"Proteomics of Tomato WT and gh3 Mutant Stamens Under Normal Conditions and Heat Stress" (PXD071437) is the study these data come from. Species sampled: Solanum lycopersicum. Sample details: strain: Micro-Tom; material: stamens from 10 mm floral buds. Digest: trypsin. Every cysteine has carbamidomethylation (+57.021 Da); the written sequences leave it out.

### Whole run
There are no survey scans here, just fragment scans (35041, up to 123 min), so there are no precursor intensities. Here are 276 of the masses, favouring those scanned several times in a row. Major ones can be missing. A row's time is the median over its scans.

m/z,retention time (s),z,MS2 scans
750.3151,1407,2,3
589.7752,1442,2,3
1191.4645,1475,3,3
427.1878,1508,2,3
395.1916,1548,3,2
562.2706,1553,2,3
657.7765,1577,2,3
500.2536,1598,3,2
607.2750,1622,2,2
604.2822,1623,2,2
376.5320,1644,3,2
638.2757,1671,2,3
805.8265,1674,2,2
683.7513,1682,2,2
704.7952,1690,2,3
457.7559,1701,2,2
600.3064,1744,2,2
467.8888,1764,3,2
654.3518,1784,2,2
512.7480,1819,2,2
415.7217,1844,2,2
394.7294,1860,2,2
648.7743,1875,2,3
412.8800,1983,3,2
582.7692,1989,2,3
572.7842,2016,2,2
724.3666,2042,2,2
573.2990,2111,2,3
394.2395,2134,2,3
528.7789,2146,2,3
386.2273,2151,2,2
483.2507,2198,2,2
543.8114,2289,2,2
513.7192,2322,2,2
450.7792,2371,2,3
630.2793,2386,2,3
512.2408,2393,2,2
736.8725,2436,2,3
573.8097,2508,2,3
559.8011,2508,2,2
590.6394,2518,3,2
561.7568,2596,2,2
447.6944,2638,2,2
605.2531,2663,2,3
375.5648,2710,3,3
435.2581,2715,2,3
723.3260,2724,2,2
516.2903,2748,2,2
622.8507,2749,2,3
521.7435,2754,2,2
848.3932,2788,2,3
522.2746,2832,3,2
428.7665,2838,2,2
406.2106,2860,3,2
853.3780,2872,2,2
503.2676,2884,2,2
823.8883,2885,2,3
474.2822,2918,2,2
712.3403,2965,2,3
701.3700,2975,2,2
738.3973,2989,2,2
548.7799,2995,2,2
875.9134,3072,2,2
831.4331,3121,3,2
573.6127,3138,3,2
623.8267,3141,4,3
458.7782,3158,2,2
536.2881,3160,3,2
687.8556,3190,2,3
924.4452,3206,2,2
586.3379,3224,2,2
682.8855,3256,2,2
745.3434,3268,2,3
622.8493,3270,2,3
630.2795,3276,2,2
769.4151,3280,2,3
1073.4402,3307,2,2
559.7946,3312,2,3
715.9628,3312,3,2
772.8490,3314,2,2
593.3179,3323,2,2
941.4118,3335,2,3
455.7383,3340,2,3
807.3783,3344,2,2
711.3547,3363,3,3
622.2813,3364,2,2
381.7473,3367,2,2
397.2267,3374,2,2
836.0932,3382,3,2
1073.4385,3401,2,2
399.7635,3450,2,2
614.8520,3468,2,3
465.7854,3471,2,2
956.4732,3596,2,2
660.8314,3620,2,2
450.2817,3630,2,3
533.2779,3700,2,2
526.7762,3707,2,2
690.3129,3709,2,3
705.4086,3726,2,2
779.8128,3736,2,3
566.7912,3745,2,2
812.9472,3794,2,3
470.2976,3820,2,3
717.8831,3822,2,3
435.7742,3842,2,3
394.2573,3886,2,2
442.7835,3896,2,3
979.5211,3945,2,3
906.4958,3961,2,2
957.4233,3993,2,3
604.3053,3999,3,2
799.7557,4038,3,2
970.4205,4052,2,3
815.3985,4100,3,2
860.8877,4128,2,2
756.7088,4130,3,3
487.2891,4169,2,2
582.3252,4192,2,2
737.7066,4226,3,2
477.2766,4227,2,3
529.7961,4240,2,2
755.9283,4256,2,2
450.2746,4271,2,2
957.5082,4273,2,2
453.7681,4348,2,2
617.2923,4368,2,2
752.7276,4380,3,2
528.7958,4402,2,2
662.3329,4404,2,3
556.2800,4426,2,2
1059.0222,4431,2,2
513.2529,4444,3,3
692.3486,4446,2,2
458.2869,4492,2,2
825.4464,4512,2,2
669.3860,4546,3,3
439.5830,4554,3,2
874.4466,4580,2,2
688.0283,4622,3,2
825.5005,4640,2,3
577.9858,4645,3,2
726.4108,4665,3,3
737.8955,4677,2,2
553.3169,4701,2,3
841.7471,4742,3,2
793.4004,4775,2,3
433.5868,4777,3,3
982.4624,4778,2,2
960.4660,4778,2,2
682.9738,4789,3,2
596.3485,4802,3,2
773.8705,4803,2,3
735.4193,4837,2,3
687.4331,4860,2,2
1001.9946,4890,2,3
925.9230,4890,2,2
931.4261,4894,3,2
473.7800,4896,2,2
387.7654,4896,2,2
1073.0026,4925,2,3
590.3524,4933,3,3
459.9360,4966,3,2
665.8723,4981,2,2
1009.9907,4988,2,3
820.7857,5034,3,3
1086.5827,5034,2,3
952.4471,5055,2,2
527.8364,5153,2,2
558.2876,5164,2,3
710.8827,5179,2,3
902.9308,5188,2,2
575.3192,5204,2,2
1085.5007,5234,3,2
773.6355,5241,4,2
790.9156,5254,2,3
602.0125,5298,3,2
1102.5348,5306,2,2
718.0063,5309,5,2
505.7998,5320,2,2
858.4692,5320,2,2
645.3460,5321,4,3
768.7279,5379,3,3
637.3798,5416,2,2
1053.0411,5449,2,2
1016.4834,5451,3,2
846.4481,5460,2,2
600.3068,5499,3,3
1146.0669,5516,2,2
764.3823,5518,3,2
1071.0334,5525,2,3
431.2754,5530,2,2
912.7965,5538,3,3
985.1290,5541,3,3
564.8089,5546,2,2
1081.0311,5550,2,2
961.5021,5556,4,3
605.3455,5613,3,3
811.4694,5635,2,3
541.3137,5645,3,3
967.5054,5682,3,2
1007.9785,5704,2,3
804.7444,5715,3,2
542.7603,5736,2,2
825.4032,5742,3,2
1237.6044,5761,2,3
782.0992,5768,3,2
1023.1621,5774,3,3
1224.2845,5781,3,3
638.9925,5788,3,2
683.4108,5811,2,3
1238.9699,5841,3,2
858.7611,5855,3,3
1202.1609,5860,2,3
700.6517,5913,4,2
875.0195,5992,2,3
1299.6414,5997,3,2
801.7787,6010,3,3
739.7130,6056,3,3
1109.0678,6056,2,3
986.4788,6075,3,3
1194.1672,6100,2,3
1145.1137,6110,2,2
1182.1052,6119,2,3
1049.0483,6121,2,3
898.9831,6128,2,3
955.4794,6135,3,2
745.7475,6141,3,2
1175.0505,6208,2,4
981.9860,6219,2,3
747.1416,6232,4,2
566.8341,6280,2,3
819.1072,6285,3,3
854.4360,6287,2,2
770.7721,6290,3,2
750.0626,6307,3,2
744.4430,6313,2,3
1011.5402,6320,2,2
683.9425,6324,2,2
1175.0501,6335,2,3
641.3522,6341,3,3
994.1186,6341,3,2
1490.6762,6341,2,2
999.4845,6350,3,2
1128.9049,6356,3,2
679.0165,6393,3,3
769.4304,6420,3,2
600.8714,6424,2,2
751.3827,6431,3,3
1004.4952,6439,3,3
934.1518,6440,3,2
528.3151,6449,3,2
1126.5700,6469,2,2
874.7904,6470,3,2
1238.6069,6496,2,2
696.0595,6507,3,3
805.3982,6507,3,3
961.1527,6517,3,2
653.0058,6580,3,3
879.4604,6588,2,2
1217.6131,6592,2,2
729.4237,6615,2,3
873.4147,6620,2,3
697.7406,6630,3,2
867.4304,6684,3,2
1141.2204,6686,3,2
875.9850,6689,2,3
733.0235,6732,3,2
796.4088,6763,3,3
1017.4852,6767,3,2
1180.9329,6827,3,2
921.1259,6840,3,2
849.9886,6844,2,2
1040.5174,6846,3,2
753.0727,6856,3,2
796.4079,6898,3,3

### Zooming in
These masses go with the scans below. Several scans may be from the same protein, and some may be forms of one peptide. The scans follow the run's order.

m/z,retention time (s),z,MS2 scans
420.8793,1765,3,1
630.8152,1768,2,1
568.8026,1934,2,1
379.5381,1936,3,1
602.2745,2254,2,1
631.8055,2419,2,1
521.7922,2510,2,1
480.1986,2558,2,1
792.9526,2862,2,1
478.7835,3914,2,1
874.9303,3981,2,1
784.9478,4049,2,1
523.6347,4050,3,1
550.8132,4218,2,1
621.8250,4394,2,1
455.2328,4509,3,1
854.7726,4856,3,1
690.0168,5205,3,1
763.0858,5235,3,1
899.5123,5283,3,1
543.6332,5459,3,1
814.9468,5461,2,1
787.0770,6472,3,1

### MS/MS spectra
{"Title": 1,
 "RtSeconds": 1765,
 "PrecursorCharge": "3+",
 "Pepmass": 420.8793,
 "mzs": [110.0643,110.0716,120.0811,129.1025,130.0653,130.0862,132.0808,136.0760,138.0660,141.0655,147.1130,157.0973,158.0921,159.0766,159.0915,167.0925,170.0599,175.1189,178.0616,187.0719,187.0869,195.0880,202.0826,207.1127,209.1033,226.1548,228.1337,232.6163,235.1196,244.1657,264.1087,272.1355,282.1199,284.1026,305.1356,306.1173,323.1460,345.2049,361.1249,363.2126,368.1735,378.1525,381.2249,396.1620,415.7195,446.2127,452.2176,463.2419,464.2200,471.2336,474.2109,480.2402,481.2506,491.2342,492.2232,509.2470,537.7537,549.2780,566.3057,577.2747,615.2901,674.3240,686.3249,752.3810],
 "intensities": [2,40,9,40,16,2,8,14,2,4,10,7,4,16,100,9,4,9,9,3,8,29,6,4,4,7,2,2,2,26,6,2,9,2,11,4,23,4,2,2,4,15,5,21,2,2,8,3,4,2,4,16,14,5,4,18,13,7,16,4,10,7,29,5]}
Best match: GHSNIWNAHPK
Confidence in the match: secure, 99%
Source protein: 40S ribosomal protein S29 (A0A3Q7ITW7)
Peak assignments:
147.1130: y1
244.1657: y2
381.2249: y3
566.3057: y5
752.3810: y6
195.0880: b2
282.1199: b3
396.1620: b4
509.2470: b5
129.1025: y1-H2O
130.0862: y1-NH3
226.1548: y2-H2O
363.2126: y3-H2O
549.2780: y5-NH3
264.1087: b3-H2O
378.1525: b4-H2O
491.2342: b5-H2O
492.2232: b5-NH3
167.0925: a2
481.2506: a5
202.0826: int SN
209.1033: int AH
228.1337: int NI
235.1196: int HP
323.1460: int NAH
110.0716: imm(H)
159.0915: imm(W)

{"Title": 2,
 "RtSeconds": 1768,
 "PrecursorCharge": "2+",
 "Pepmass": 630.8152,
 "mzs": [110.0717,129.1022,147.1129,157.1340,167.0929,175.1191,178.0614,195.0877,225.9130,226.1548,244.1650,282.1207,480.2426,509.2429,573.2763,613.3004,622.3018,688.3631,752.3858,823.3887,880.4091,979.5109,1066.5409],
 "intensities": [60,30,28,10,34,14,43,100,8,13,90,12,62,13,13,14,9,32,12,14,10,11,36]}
The same neutral mass as scan 1, at another charge and at about the same time. Shared peaks include that scan's b2, b3, b5, y1, y2 and y6.
Best match: GHSNIWNAHPK
Confidence in the match: secure, 99%
Source protein: 40S ribosomal protein S29 (A0A3Q7ITW7)
Peak assignments:
147.1129: y1
244.1650: y2
752.3858: y6
979.5109: y8
1066.5409: y9
195.0877: b2
282.1207: b3
509.2429: b5
880.4091: b8
129.1022: y1-H2O
226.1548: y2-H2O
167.0929: a2
622.3018: parent-NH3++
110.0717: imm(H)

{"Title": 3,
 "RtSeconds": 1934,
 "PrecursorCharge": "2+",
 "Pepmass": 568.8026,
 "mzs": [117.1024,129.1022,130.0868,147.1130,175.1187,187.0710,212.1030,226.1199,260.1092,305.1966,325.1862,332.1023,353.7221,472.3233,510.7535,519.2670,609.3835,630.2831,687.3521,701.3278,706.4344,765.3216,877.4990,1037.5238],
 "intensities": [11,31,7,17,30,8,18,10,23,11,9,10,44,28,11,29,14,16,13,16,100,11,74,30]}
Best match: VCGNPHAIIR
Confidence in the match: secure, 99%
Source protein: 40S ribosomal protein S29 (A0A3Q7ITW7)
Peak assignments:
175.1187: y1
472.3233: y4
609.3835: y5
305.1966: y5++
706.4344: y6
353.7221: y6++
877.4990: y8
1037.5238: y9
519.2670: y9++
260.1092: b2
510.7535: y9-NH3++
212.1030: int NP
332.1023: int CGN

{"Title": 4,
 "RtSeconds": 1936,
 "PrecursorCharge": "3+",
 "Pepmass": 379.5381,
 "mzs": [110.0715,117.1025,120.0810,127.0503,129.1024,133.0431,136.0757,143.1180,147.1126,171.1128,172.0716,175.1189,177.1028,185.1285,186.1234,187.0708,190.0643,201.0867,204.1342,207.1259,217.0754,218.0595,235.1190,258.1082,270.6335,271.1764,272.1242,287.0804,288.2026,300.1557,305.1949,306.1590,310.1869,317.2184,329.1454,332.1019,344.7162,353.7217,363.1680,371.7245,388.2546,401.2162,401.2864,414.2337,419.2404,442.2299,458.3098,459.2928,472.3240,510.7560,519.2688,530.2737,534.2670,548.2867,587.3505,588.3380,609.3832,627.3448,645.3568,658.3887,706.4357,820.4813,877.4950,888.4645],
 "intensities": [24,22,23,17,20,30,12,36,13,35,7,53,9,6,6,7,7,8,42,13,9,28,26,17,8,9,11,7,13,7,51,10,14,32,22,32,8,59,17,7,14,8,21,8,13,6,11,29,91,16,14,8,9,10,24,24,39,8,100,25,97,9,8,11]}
The same neutral mass as scan 3, in a different charge state and at about the same time. Shared peaks include that scan's y1, y4, y5, y5++, y6, y6++, y8 and y9++.
Best match: VCGNPHAIIR
Confidence in the match: secure, 99%
Source protein: 40S ribosomal protein S29 (A0A3Q7ITW7)
Peak assignments:
175.1189: y1
288.2026: y2
401.2864: y3
472.3240: y4
609.3832: y5
305.1949: y5++
706.4357: y6
353.7217: y6++
820.4813: y7
877.4950: y8
519.2688: y9++
271.1764: y2-NH3
510.7560: y9-NH3++
332.1019: int CGN
419.2404: int PHAI
110.0715: imm(H)
133.0431: imm(C(cam))

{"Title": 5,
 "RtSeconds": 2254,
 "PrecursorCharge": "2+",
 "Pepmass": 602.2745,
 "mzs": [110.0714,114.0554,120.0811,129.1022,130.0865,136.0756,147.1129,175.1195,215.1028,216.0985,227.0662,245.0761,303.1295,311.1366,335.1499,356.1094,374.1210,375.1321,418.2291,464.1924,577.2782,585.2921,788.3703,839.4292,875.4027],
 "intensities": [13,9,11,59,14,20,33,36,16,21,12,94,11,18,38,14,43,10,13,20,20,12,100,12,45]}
Best match: [Acetyl]-ATNSPNLECR
Confidence in the match: secure, 99%
Source protein: S1 motif domain-containing protein (LOC101257451, A0A3Q7FPC0)
Peak assignments:
175.1195: y1
335.1499: y2
464.1924: y3
577.2782: y4
788.3703: y6
875.4027: y7
114.0554: b1
215.1028: b2
311.1366: b3-H2O
216.0985: int TN
303.1295: int TNS

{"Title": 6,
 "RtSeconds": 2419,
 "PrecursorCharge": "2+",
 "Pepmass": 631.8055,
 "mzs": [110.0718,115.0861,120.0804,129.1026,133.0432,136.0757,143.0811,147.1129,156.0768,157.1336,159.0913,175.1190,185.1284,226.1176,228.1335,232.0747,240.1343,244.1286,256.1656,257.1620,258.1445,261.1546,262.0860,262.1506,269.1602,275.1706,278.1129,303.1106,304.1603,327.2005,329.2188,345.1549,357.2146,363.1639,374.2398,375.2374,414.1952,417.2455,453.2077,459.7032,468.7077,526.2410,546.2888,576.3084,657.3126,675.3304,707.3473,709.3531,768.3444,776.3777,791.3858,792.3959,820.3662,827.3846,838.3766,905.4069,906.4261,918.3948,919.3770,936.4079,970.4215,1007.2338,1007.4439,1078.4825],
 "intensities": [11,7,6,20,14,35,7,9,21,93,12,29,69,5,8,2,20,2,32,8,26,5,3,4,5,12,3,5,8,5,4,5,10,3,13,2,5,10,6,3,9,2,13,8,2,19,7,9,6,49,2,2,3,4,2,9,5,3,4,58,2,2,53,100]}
Best match: AIAACTEEIER
Confidence in the match: secure, 99%
Source protein: S1 motif domain-containing protein (LOC101257451, A0A3Q7FPC0)
Peak assignments:
175.1190: y1
304.1603: y2
417.2455: y3
546.2888: y4
675.3304: y5
776.3777: y6
936.4079: y7
468.7077: y7++
1007.4439: y8
1078.4825: y9
185.1284: b2
256.1656: b3
327.2005: b4
918.3948: y7-H2O
919.3770: y7-NH3
459.7032: y7-H2O++
157.1336: a2
115.0861: int AA-CO
143.0811: int AA
232.0747: int AC
262.0860: int CT
303.1106: int AAC
133.0432: imm(C(cam))

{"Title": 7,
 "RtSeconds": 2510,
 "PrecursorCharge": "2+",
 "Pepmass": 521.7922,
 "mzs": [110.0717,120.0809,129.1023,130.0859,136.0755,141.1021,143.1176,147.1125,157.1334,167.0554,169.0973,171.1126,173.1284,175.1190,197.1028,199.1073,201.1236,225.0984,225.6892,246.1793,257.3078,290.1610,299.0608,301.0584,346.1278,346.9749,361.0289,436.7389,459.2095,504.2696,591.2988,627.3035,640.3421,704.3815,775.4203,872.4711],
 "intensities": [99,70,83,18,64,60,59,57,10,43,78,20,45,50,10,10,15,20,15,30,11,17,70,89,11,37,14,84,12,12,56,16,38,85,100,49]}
Best match: VAPALSEEVK
Confidence in the match: secure, 99%
Source protein: S1 motif domain-containing protein (LOC101257451, A0A3Q7FPC0)
Peak assignments:
147.1125: y1
246.1793: y2
504.2696: y4
591.2988: y5
704.3815: y6
775.4203: y7
872.4711: y8
436.7389: y8++
171.1126: b2
129.1023: y1-H2O
130.0859: y1-NH3
143.1176: a2
459.2095: int LSEE

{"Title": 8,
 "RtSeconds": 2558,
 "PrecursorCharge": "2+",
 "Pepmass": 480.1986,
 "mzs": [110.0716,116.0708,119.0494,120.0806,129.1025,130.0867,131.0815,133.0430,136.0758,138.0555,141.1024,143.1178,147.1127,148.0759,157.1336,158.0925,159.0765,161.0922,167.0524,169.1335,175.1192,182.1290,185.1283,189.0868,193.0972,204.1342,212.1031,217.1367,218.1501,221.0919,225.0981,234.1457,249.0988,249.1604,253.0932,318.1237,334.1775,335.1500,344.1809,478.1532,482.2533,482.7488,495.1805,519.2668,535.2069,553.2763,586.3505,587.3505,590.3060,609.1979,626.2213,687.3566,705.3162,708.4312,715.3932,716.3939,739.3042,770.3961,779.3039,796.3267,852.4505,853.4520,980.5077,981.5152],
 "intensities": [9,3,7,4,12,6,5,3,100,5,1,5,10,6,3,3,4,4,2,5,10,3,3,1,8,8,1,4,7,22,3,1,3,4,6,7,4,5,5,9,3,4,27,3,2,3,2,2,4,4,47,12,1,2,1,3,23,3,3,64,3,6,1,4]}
Best match: YGLMCCR
Confidence in the match: secure, 99%
Source protein: 40S ribosomal protein S29 (A0A3Q7ITW7)
Peak assignments:
175.1192: y1
335.1500: y2
495.1805: y3
626.2213: y4
739.3042: y5
796.3267: y6
221.0919: b2
334.1775: b3
158.0925: y1-NH3
318.1237: y2-NH3
478.1532: y3-NH3
609.1979: y4-NH3
779.3039: y6-NH3
193.0972: a2
133.0430: imm(C(cam))
136.0758: imm(Y)

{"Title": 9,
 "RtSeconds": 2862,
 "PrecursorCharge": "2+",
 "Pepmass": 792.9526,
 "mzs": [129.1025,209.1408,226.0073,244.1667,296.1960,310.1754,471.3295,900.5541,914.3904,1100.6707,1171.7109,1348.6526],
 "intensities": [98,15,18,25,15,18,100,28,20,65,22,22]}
Best match: LGNEASISQTIPVKK
Confidence in the match: probable, 90%
Source protein: DUF642 domain-containing protein (LOC101251618, A0A3Q7F2V6)
Peak assignments:
471.3295: y4
900.5541: y8
1100.6707: y10
1171.7109: y11
129.1025: y1-H2O

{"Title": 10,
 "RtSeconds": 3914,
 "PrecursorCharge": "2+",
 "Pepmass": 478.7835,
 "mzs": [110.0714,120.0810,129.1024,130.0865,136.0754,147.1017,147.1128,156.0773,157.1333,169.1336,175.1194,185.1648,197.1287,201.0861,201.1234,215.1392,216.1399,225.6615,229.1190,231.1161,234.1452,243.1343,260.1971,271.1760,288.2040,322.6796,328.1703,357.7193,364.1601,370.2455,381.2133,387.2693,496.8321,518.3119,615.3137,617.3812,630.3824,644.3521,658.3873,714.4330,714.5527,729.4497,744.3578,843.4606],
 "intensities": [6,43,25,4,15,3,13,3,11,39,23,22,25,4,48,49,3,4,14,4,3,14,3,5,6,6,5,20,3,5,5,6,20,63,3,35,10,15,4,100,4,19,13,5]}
Best match: IEPVMVLR
Confidence in the match: secure, 99%
Source protein: S1 motif domain-containing protein (LOC101257451, A0A3Q7FPC0)
Peak assignments:
175.1194: y1
288.2040: y2
387.2693: y3
518.3119: y4
617.3812: y5
714.4330: y6
357.7193: y6++
243.1343: b2
271.1760: y2-NH3
370.2455: y3-NH3
215.1392: a2
169.1336: int PV-CO
197.1287: int PV
231.1161: int VM
328.1703: int PVM
216.1399: a2 isotope

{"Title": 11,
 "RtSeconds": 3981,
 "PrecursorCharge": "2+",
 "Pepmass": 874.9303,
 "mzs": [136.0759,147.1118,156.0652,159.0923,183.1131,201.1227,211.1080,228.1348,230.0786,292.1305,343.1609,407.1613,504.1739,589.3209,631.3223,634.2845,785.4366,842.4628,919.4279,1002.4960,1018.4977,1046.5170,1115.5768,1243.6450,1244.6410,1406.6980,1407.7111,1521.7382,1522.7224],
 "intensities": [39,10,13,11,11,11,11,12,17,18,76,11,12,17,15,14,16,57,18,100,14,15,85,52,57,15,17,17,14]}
Best match: INDYGALCGPVVDEVK
Confidence in the match: secure, 99%
Source protein: DUF642 domain-containing protein (LOC101251618, A0A3Q7F2V6)
Peak assignments:
147.1118: y1
589.3209: y5
785.4366: y7
842.4628: y8
1002.4960: y9
1115.5768: y10
1243.6450: y12
1406.6980: y13
1521.7382: y14
228.1348: b2
343.1609: b3
634.2845: b6
211.1080: b2-NH3
230.0786: int ND
292.1305: int YGA
136.0759: imm(Y)
1244.6410: y12 isotope
1407.7111: y13 isotope

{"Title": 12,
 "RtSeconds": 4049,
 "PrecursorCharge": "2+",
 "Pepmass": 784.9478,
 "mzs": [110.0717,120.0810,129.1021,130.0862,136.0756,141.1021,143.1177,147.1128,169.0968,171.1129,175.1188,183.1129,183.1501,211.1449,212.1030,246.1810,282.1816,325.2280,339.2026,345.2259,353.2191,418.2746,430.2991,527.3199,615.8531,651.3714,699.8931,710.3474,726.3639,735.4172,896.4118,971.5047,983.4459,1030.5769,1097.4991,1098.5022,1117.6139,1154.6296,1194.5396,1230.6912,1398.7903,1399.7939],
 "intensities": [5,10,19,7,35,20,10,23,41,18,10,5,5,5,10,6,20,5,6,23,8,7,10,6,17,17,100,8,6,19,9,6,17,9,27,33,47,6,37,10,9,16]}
Compared with scan 7, this peptide measures about 526.31 Da heavier. Recurring here: that scan's b2, y1 and y2. Shifted by that mass, divided by the ion's charge: that scan's y4 to 1030.5769 (y9 here), y5 to 1117.6139 (y10 here), y6 to 1230.6912 (y11 here), y8 to 1398.7903 (y13 here), y8++ to 699.8931 (y13++ here).
Best match: VAPALSEEVKDALVK
Confidence in the match: secure, 99%
Source protein: S1 motif domain-containing protein (LOC101257451, A0A3Q7FPC0)
Peak assignments:
147.1128: y1
246.1810: y2
430.2991: y4
1030.5769: y9
1117.6139: y10
1230.6912: y11
615.8531: y11++
651.3714: y12++
1398.7903: y13
699.8931: y13++
735.4172: y14++
171.1129: b2
339.2026: b4
129.1021: y1-H2O
130.0862: y1-NH3
527.3199: y5-H2O
143.1177: a2
141.1021: int AP-CO
169.0968: int AP
282.1816: int PAL
353.2191: int APAL

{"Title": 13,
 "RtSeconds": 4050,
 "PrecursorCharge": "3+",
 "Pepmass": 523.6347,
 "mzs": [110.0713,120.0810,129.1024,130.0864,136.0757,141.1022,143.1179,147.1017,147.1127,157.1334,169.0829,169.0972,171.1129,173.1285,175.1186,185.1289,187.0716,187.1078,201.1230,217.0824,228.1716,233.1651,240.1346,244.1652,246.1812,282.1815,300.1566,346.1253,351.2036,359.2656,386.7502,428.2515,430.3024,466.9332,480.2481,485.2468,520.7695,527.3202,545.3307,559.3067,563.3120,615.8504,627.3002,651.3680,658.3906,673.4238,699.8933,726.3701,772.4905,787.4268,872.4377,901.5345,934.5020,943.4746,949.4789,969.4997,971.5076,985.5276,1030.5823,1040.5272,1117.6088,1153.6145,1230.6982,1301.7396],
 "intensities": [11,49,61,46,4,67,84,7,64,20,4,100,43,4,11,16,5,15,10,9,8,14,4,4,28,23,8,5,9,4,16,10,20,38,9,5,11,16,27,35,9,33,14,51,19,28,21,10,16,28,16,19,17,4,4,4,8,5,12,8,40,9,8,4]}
Same neutral mass as scan 12, in a different charge state and at about the same time. Recurring here: scan 12's y2, y4, y9, y10, y11, y11++, y12++ and y13++.
Best match: VAPALSEEVKDALVK
Confidence in the match: secure, 99%
Source protein: S1 motif domain-containing protein (LOC101257451, A0A3Q7FPC0)
Peak assignments:
147.1127: y1
246.1812: y2
359.2656: y3
430.3024: y4
545.3307: y5
673.4238: y6
772.4905: y7
386.7502: y7++
901.5345: y8
1030.5823: y9
1117.6088: y10
559.3067: y10++
1230.6982: y11
615.8504: y11++
1301.7396: y12
651.3680: y12++
699.8933: y13++
466.9332: y13+++
171.1129: b2
129.1024: y1-H2O
130.0864: y1-NH3
228.1716: y2-H2O
527.3202: y5-H2O
143.1179: a2
141.1022: int AP-CO
157.1334: int AL-CO
169.0972: int AP
173.1285: int LS-CO
185.1289: int AL
187.0716: int DA
201.1230: int LS
217.0824: int SE
240.1346: int APA
282.1815: int PAL
300.1566: int DAL
346.1253: int SEE
428.2515: int KDAL
627.3002: int PALSEE

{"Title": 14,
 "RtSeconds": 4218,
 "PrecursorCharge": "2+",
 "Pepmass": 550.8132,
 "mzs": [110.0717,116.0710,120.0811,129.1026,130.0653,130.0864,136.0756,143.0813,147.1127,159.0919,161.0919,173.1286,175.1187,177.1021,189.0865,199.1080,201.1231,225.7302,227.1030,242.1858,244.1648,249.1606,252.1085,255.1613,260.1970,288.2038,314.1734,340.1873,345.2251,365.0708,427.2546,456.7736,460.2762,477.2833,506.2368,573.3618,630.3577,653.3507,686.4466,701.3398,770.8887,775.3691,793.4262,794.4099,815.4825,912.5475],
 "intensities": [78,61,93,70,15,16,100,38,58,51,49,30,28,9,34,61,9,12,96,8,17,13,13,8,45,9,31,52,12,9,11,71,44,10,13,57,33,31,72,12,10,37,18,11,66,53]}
Best match: STPEILAELK
Confidence in the match: secure, 99%
Source protein: Uncharacterized protein (LOC101253420, A0A3Q7F1U7)
Peak assignments:
147.1127: y1
260.1970: y2
460.2762: y4
573.3618: y5
686.4466: y6
815.4825: y7
912.5475: y8
456.7736: y8++
189.0865: b2
129.1026: y1-H2O
130.0864: y1-NH3
242.1858: y2-H2O
161.0919: a2
314.1734: int LAE
340.1873: int PEI
427.2546: int EILA
653.3507: int PEILAE

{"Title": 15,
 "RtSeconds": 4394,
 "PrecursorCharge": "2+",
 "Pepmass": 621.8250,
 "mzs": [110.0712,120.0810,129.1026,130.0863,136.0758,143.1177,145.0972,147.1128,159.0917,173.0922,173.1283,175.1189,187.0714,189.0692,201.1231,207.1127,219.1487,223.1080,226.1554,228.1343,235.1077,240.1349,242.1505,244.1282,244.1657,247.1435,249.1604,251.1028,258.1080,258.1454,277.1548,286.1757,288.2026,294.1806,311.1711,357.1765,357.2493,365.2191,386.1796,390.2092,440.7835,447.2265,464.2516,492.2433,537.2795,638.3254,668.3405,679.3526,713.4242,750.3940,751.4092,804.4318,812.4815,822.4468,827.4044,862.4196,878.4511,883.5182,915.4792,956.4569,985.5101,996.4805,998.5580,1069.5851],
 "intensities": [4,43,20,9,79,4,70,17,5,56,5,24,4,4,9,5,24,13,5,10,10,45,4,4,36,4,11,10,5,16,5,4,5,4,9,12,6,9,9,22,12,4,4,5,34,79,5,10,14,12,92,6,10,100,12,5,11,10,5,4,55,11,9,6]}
Best match: GSLYALTFGASR
Confidence in the match: secure, 99%
Source protein: DUF642 domain-containing protein (LOC101251618, A0A3Q7F2V6)
Peak assignments:
175.1189: y1
390.2092: y4
537.2795: y5
638.3254: y6
751.4092: y7
822.4468: y8
985.5101: y9
258.1454: b3
492.2433: b5
804.4318: y8-H2O
240.1349: b3-H2O
464.2516: a5
173.1283: int SL-CO
201.1231: int SL
207.1127: int YA-CO
235.1077: int YA
249.1604: int LY-CO
277.1548: int LY
286.1757: int ALT
120.0810: imm(F)
136.0758: imm(Y)

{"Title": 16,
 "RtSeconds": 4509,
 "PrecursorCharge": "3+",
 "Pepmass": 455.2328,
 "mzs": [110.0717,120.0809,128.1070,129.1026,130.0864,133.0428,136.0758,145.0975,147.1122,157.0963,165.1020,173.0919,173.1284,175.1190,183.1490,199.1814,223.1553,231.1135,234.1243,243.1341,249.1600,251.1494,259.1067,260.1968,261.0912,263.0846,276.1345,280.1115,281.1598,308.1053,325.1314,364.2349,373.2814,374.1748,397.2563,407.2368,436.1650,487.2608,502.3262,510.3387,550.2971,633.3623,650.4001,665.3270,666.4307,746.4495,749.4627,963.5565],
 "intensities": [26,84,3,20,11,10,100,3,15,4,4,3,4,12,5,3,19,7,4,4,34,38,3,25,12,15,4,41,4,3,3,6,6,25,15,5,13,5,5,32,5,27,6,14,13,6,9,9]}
Best match: CFQFDGVLHIK
Confidence in the match: secure, 99%
Source protein: S1 motif domain-containing protein (LOC101257451, A0A3Q7FPC0)
Peak assignments:
147.1122: y1
260.1968: y2
397.2563: y3
510.3387: y4
666.4307: y6
308.1053: b2
436.1650: b3
129.1026: y1-H2O
130.0864: y1-NH3
133.0428: a1
280.1115: a2
364.2349: int LHI
407.2368: int GVLH
110.0717: imm(H)
120.0809: imm(F)

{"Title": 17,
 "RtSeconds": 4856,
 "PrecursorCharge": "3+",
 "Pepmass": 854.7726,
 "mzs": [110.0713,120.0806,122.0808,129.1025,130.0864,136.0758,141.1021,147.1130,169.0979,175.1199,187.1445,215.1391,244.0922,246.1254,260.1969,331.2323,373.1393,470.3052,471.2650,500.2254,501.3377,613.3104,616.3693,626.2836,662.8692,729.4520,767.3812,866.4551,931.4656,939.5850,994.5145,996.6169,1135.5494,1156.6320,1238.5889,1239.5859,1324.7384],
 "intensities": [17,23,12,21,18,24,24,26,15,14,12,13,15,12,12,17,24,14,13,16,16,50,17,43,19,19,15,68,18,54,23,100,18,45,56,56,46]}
Best match: ITFHNPGVQEDPACGPLLDAVAIK
Confidence in the match: secure, 99%
Source protein: DUF642 domain-containing protein (LOC101251618, A0A3Q7F2V6)
Peak assignments:
147.1130: y1
260.1969: y2
331.2323: y3
501.3377: y5
616.3693: y6
729.4520: y7
939.5850: y9
470.3052: y9++
996.6169: y10
1156.6320: y11
1324.7384: y13
662.8692: y13++
215.1391: b2
613.3104: b5
767.3812: b7
866.4551: b8
994.5145: b9
1238.5889: b11
129.1025: y1-H2O
130.0864: y1-NH3
187.1445: a2
141.1021: int PA-CO
169.0979: int PA
500.2254: int TFHN
626.2836: int PGVQED
110.0713: imm(H)
120.0806: imm(F)
1239.5859: b11 isotope

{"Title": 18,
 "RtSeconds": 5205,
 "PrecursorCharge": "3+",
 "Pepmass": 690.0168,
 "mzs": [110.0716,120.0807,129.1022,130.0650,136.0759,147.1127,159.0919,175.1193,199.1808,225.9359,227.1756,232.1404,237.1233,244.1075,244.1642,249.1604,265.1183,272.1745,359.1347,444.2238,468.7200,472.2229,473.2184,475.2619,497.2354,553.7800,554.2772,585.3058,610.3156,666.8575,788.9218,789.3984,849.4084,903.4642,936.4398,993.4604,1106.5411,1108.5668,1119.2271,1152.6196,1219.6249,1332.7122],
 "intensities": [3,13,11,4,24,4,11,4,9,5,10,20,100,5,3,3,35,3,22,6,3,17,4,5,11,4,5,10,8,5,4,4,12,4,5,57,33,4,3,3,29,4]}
Best match: TYIDGWILLGSSATDKDGR
Confidence in the match: secure, 99%
Source protein: Uncharacterized protein (LOC101253420, A0A3Q7F1U7)
Peak assignments:
175.1193: y1
232.1404: y2
475.2619: y4
936.4398: y9
468.7200: y9++
993.4604: y10
497.2354: y10++
1106.5411: y11
553.7800: y11++
610.3156: y12++
1332.7122: y13
666.8575: y13++
265.1183: b2
849.4084: b7
1219.6249: b11
237.1233: a2
199.1808: int IL-CO
227.1756: int IL
244.1075: int GW
359.1347: int DGW
472.2229: int IDGW
136.0759: imm(Y)
159.0919: imm(W)
554.2772: y11++ isotope

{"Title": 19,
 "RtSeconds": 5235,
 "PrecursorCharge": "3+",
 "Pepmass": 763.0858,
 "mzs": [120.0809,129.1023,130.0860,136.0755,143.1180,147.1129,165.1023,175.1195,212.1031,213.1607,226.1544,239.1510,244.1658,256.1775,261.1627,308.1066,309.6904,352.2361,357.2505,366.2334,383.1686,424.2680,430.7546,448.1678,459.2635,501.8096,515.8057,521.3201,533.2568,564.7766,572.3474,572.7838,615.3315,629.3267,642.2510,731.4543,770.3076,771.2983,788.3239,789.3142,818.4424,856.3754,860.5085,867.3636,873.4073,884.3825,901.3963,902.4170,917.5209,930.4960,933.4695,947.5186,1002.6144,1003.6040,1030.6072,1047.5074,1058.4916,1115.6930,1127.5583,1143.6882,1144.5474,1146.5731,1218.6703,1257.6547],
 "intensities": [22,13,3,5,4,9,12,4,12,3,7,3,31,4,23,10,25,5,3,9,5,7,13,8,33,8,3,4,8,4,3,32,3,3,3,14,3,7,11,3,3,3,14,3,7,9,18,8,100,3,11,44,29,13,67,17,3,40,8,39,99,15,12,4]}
Best match: VRPAPPLEGLLPNGNFEELPK
Confidence in the match: secure, 99%
Source protein: DUF642 domain-containing protein (LOC101251618, A0A3Q7F2V6)
Peak assignments:
147.1129: y1
244.1658: y2
357.2505: y3
615.3315: y5
933.4695: y8
1047.5074: y9
572.7838: y10++
1257.6547: y11
629.3267: y11++
256.1775: b2
424.2680: b4
521.3201: b5
261.1627: b5++
309.6904: b6++
731.4543: b7
366.2334: b7++
860.5085: b8
430.7546: b8++
917.5209: b9
459.2635: b9++
1030.6072: b10
515.8057: b10++
1143.6882: b11
572.3474: b11++
129.1023: y1-H2O
130.0860: y1-NH3
226.1544: y2-H2O
239.1510: b2-NH3
120.0809: b2-NH3++
1002.6144: a10
1115.6930: a11
212.1031: int PN
383.1686: int PNGN

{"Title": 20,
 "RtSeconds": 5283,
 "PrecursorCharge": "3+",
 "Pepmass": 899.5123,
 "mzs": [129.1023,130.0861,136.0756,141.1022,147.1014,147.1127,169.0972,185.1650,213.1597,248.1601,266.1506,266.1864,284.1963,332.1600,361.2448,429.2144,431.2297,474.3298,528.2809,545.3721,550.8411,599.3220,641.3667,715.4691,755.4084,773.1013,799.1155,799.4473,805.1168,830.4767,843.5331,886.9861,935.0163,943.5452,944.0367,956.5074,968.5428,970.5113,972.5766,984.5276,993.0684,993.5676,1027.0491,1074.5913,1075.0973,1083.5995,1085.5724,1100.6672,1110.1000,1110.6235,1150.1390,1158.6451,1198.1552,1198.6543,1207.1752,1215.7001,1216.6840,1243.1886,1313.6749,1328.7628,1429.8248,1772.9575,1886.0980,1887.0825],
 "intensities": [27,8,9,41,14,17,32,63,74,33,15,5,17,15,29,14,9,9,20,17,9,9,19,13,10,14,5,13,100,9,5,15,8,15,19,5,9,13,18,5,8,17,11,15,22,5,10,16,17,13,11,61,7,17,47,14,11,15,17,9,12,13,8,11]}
Best match: LVAPPAYVLNTQTLDKEQGIAILTK
Confidence in the match: secure, 99%
Source protein: S1 motif domain-containing protein (LOC101257451, A0A3Q7FPC0)
Peak assignments:
147.1127: y1
248.1601: y2
361.2448: y3
474.3298: y4
545.3721: y5
715.4691: y7
843.5331: y8
972.5766: y9
1100.6672: y10
550.8411: y10++
1215.7001: y11
1328.7628: y12
1429.8248: y13
1772.9575: y16
886.9861: y16++
943.5452: y17++
993.0684: y18++
1074.5913: y19++
1110.1000: y20++
1158.6451: y21++
1207.1752: y22++
805.1168: y22+++
213.1597: b2
284.1963: b3
129.1023: y1-H2O
130.0861: y1-NH3
1198.6543: y11-NH3
935.0163: y17-NH3++
1150.1390: y21-NH3++
1198.1552: y22-H2O++
266.1864: b3-H2O
1216.6840: b23-NH3++
185.1650: a2
141.1022: int AP-CO
169.0972: int AP
266.1506: int APP
332.1600: int PAY
429.2144: int PPAY
431.2297: int PAYV
528.2809: int PPAYV
641.3667: int PPAYVL
136.0756: imm(Y)
993.5676: y18++ isotope
1075.0973: y19++ isotope

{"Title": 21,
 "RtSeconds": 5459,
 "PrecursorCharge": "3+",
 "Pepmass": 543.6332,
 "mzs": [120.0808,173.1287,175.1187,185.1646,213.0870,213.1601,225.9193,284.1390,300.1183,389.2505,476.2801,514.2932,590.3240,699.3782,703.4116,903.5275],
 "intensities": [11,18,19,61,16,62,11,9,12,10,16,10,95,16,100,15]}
Best match: LVVSDPDSILNSLTR
Confidence in the match: secure, 99%
Source protein: S1 motif domain-containing protein (LOC101257451, A0A3Q7FPC0)
Peak assignments:
175.1187: y1
389.2505: y3
476.2801: y4
590.3240: y5
703.4116: y6
903.5275: y8
213.1601: b2
514.2932: b5
185.1646: a2
213.0870: int DP
300.1183: int SDP

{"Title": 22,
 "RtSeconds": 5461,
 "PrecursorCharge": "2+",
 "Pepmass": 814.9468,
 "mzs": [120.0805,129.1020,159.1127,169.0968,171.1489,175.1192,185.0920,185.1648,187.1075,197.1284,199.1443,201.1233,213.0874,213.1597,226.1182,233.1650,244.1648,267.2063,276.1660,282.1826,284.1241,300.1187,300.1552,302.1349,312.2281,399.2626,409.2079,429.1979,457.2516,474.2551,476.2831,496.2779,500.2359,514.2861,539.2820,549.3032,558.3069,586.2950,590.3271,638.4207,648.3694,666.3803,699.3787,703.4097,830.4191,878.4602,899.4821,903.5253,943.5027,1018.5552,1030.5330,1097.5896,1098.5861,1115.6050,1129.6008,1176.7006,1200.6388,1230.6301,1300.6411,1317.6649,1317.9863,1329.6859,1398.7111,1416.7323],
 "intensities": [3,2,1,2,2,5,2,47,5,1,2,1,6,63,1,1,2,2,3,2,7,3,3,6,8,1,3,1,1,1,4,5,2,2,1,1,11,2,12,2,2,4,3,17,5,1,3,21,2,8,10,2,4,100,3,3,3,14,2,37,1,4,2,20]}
Same neutral mass as scan 21, in a different charge state and at about the same time. Shared peaks include scan 21's b2, b5, y1, y4, y5, y6 and y8.
Best match: LVVSDPDSILNSLTR
Confidence in the match: secure, 99%
Source protein: S1 motif domain-containing protein (LOC101257451, A0A3Q7FPC0)
Peak assignments:
175.1192: y1
276.1660: y2
476.2831: y4
590.3271: y5
703.4097: y6
903.5253: y8
1018.5552: y9
1115.6050: y10
558.3069: y10++
1230.6301: y11
1317.6649: y12
1416.7323: y13
213.1597: b2
312.2281: b3
399.2626: b4
514.2861: b5
1097.5896: y10-H2O
1098.5861: y10-NH3
549.3032: y10-H2O++
1300.6411: y12-NH3
1398.7111: y13-H2O
496.2779: b5-H2O
185.1648: a2
159.1127: int VS-CO
169.0968: int VS-H2O
171.1489: int VV-CO
185.0920: int DP-CO
187.1075: int VS
199.1443: int VV
201.1233: int SI
213.0874: int DP
284.1241: int VSD-H2O
300.1187: int SDP
302.1349: int VSD

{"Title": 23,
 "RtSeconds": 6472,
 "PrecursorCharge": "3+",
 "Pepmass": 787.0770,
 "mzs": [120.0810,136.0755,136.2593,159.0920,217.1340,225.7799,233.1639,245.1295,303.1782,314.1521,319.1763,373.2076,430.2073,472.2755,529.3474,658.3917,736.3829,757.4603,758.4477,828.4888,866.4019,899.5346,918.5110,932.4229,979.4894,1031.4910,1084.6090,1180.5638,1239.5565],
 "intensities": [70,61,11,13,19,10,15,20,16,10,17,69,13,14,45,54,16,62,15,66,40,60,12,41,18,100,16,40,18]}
Best match: FLDSAHFNVPFGQAAVELLAGR
Confidence in the match: probable, 90%
Source protein: DUF642 domain-containing protein (LOC101251618, A0A3Q7F2V6)
Peak assignments:
303.1782: y3
529.3474: y5
658.3917: y6
757.4603: y7
828.4888: y8
899.5346: y9
1084.6090: y11
932.4229: b8
1031.4910: b9
233.1639: a2
217.1340: int PF-CO
245.1295: int PF
430.2073: int PFGQ
120.0810: imm(F)

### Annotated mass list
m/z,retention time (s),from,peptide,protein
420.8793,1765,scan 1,GHSNIWNAHPK,40S ribosomal protein S29 (A0A3Q7ITW7)
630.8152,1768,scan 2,GHSNIWNAHPK,40S ribosomal protein S29 (A0A3Q7ITW7)
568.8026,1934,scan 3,VCGNPHAIIR,40S ribosomal protein S29 (A0A3Q7ITW7)
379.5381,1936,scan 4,VCGNPHAIIR,40S ribosomal protein S29 (A0A3Q7ITW7)
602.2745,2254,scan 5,[Acetyl]-ATNSPNLECR,S1 motif domain-containing protein (A0A3Q7FPC0)
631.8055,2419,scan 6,AIAACTEEIER,S1 motif domain-containing protein (A0A3Q7FPC0)
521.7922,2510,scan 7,VAPALSEEVK,S1 motif domain-containing protein (A0A3Q7FPC0)
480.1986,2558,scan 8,YGLMCCR,40S ribosomal protein S29 (A0A3Q7ITW7)
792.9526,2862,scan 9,LGNEASISQTIPVKK,DUF642 domain-containing protein (A0A3Q7F2V6)
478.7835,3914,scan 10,IEPVMVLR,S1 motif domain-containing protein (A0A3Q7FPC0)
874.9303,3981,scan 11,INDYGALCGPVVDEVK,DUF642 domain-containing protein (A0A3Q7F2V6)
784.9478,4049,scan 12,VAPALSEEVKDALVK,S1 motif domain-containing protein (A0A3Q7FPC0)
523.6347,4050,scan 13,VAPALSEEVKDALVK,S1 motif domain-containing protein (A0A3Q7FPC0)
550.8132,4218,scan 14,STPEILAELK,Uncharacterized protein (A0A3Q7F1U7)
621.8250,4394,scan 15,GSLYALTFGASR,DUF642 domain-containing protein (A0A3Q7F2V6)
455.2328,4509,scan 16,CFQFDGVLHIK,S1 motif domain-containing protein (A0A3Q7FPC0)
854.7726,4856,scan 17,ITFHNPGVQEDPACGPLLDAVAIK,DUF642 domain-containing protein (A0A3Q7F2V6)
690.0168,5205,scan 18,TYIDGWILLGSSATDKDGR,Uncharacterized protein (A0A3Q7F1U7)
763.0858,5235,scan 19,VRPAPPLEGLLPNGNFEELPK,DUF642 domain-containing protein (A0A3Q7F2V6)
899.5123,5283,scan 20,LVAPPAYVLNTQTLDKEQGIAILTK,S1 motif domain-containing protein (A0A3Q7FPC0)
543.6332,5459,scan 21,LVVSDPDSILNSLTR,S1 motif domain-containing protein (A0A3Q7FPC0)
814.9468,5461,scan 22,LVVSDPDSILNSLTR,S1 motif domain-containing protein (A0A3Q7FPC0)
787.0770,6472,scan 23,FLDSAHFNVPFGQAAVELLAGR,DUF642 domain-containing protein (A0A3Q7F2V6)

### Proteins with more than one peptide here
- Scans 1, 2, 3, 4 and 8: 3 peptides of 40S ribosomal protein S29 (A0A3Q7ITW7). These scans cover residues 2-12, 23-32 and 34-40 of its 56 residues.
- Scans 5, 6, 7, 10, 12, 13, 16, 20, 21 and 22: 8 peptides of S1 motif domain-containing protein (LOC101257451, A0A3Q7FPC0). These scans cover residues 2-11, 72-79, 151-165, 180-194, 215-225 and 245-280 of its 344 residues.
- Scans 9, 11, 15, 17, 19 and 23: 6 peptides of DUF642 domain-containing protein (LOC101251618, A0A3Q7F2V6). These scans cover residues 55-75, 125-151, 197-220, 278-299 and 382-397 of its 402 residues.
- Scans 14 and 18: 2 peptides of Uncharacterized protein (LOC101253420, A0A3Q7F1U7). These scans cover residues 121-130 and 251-269 of its 335 residues.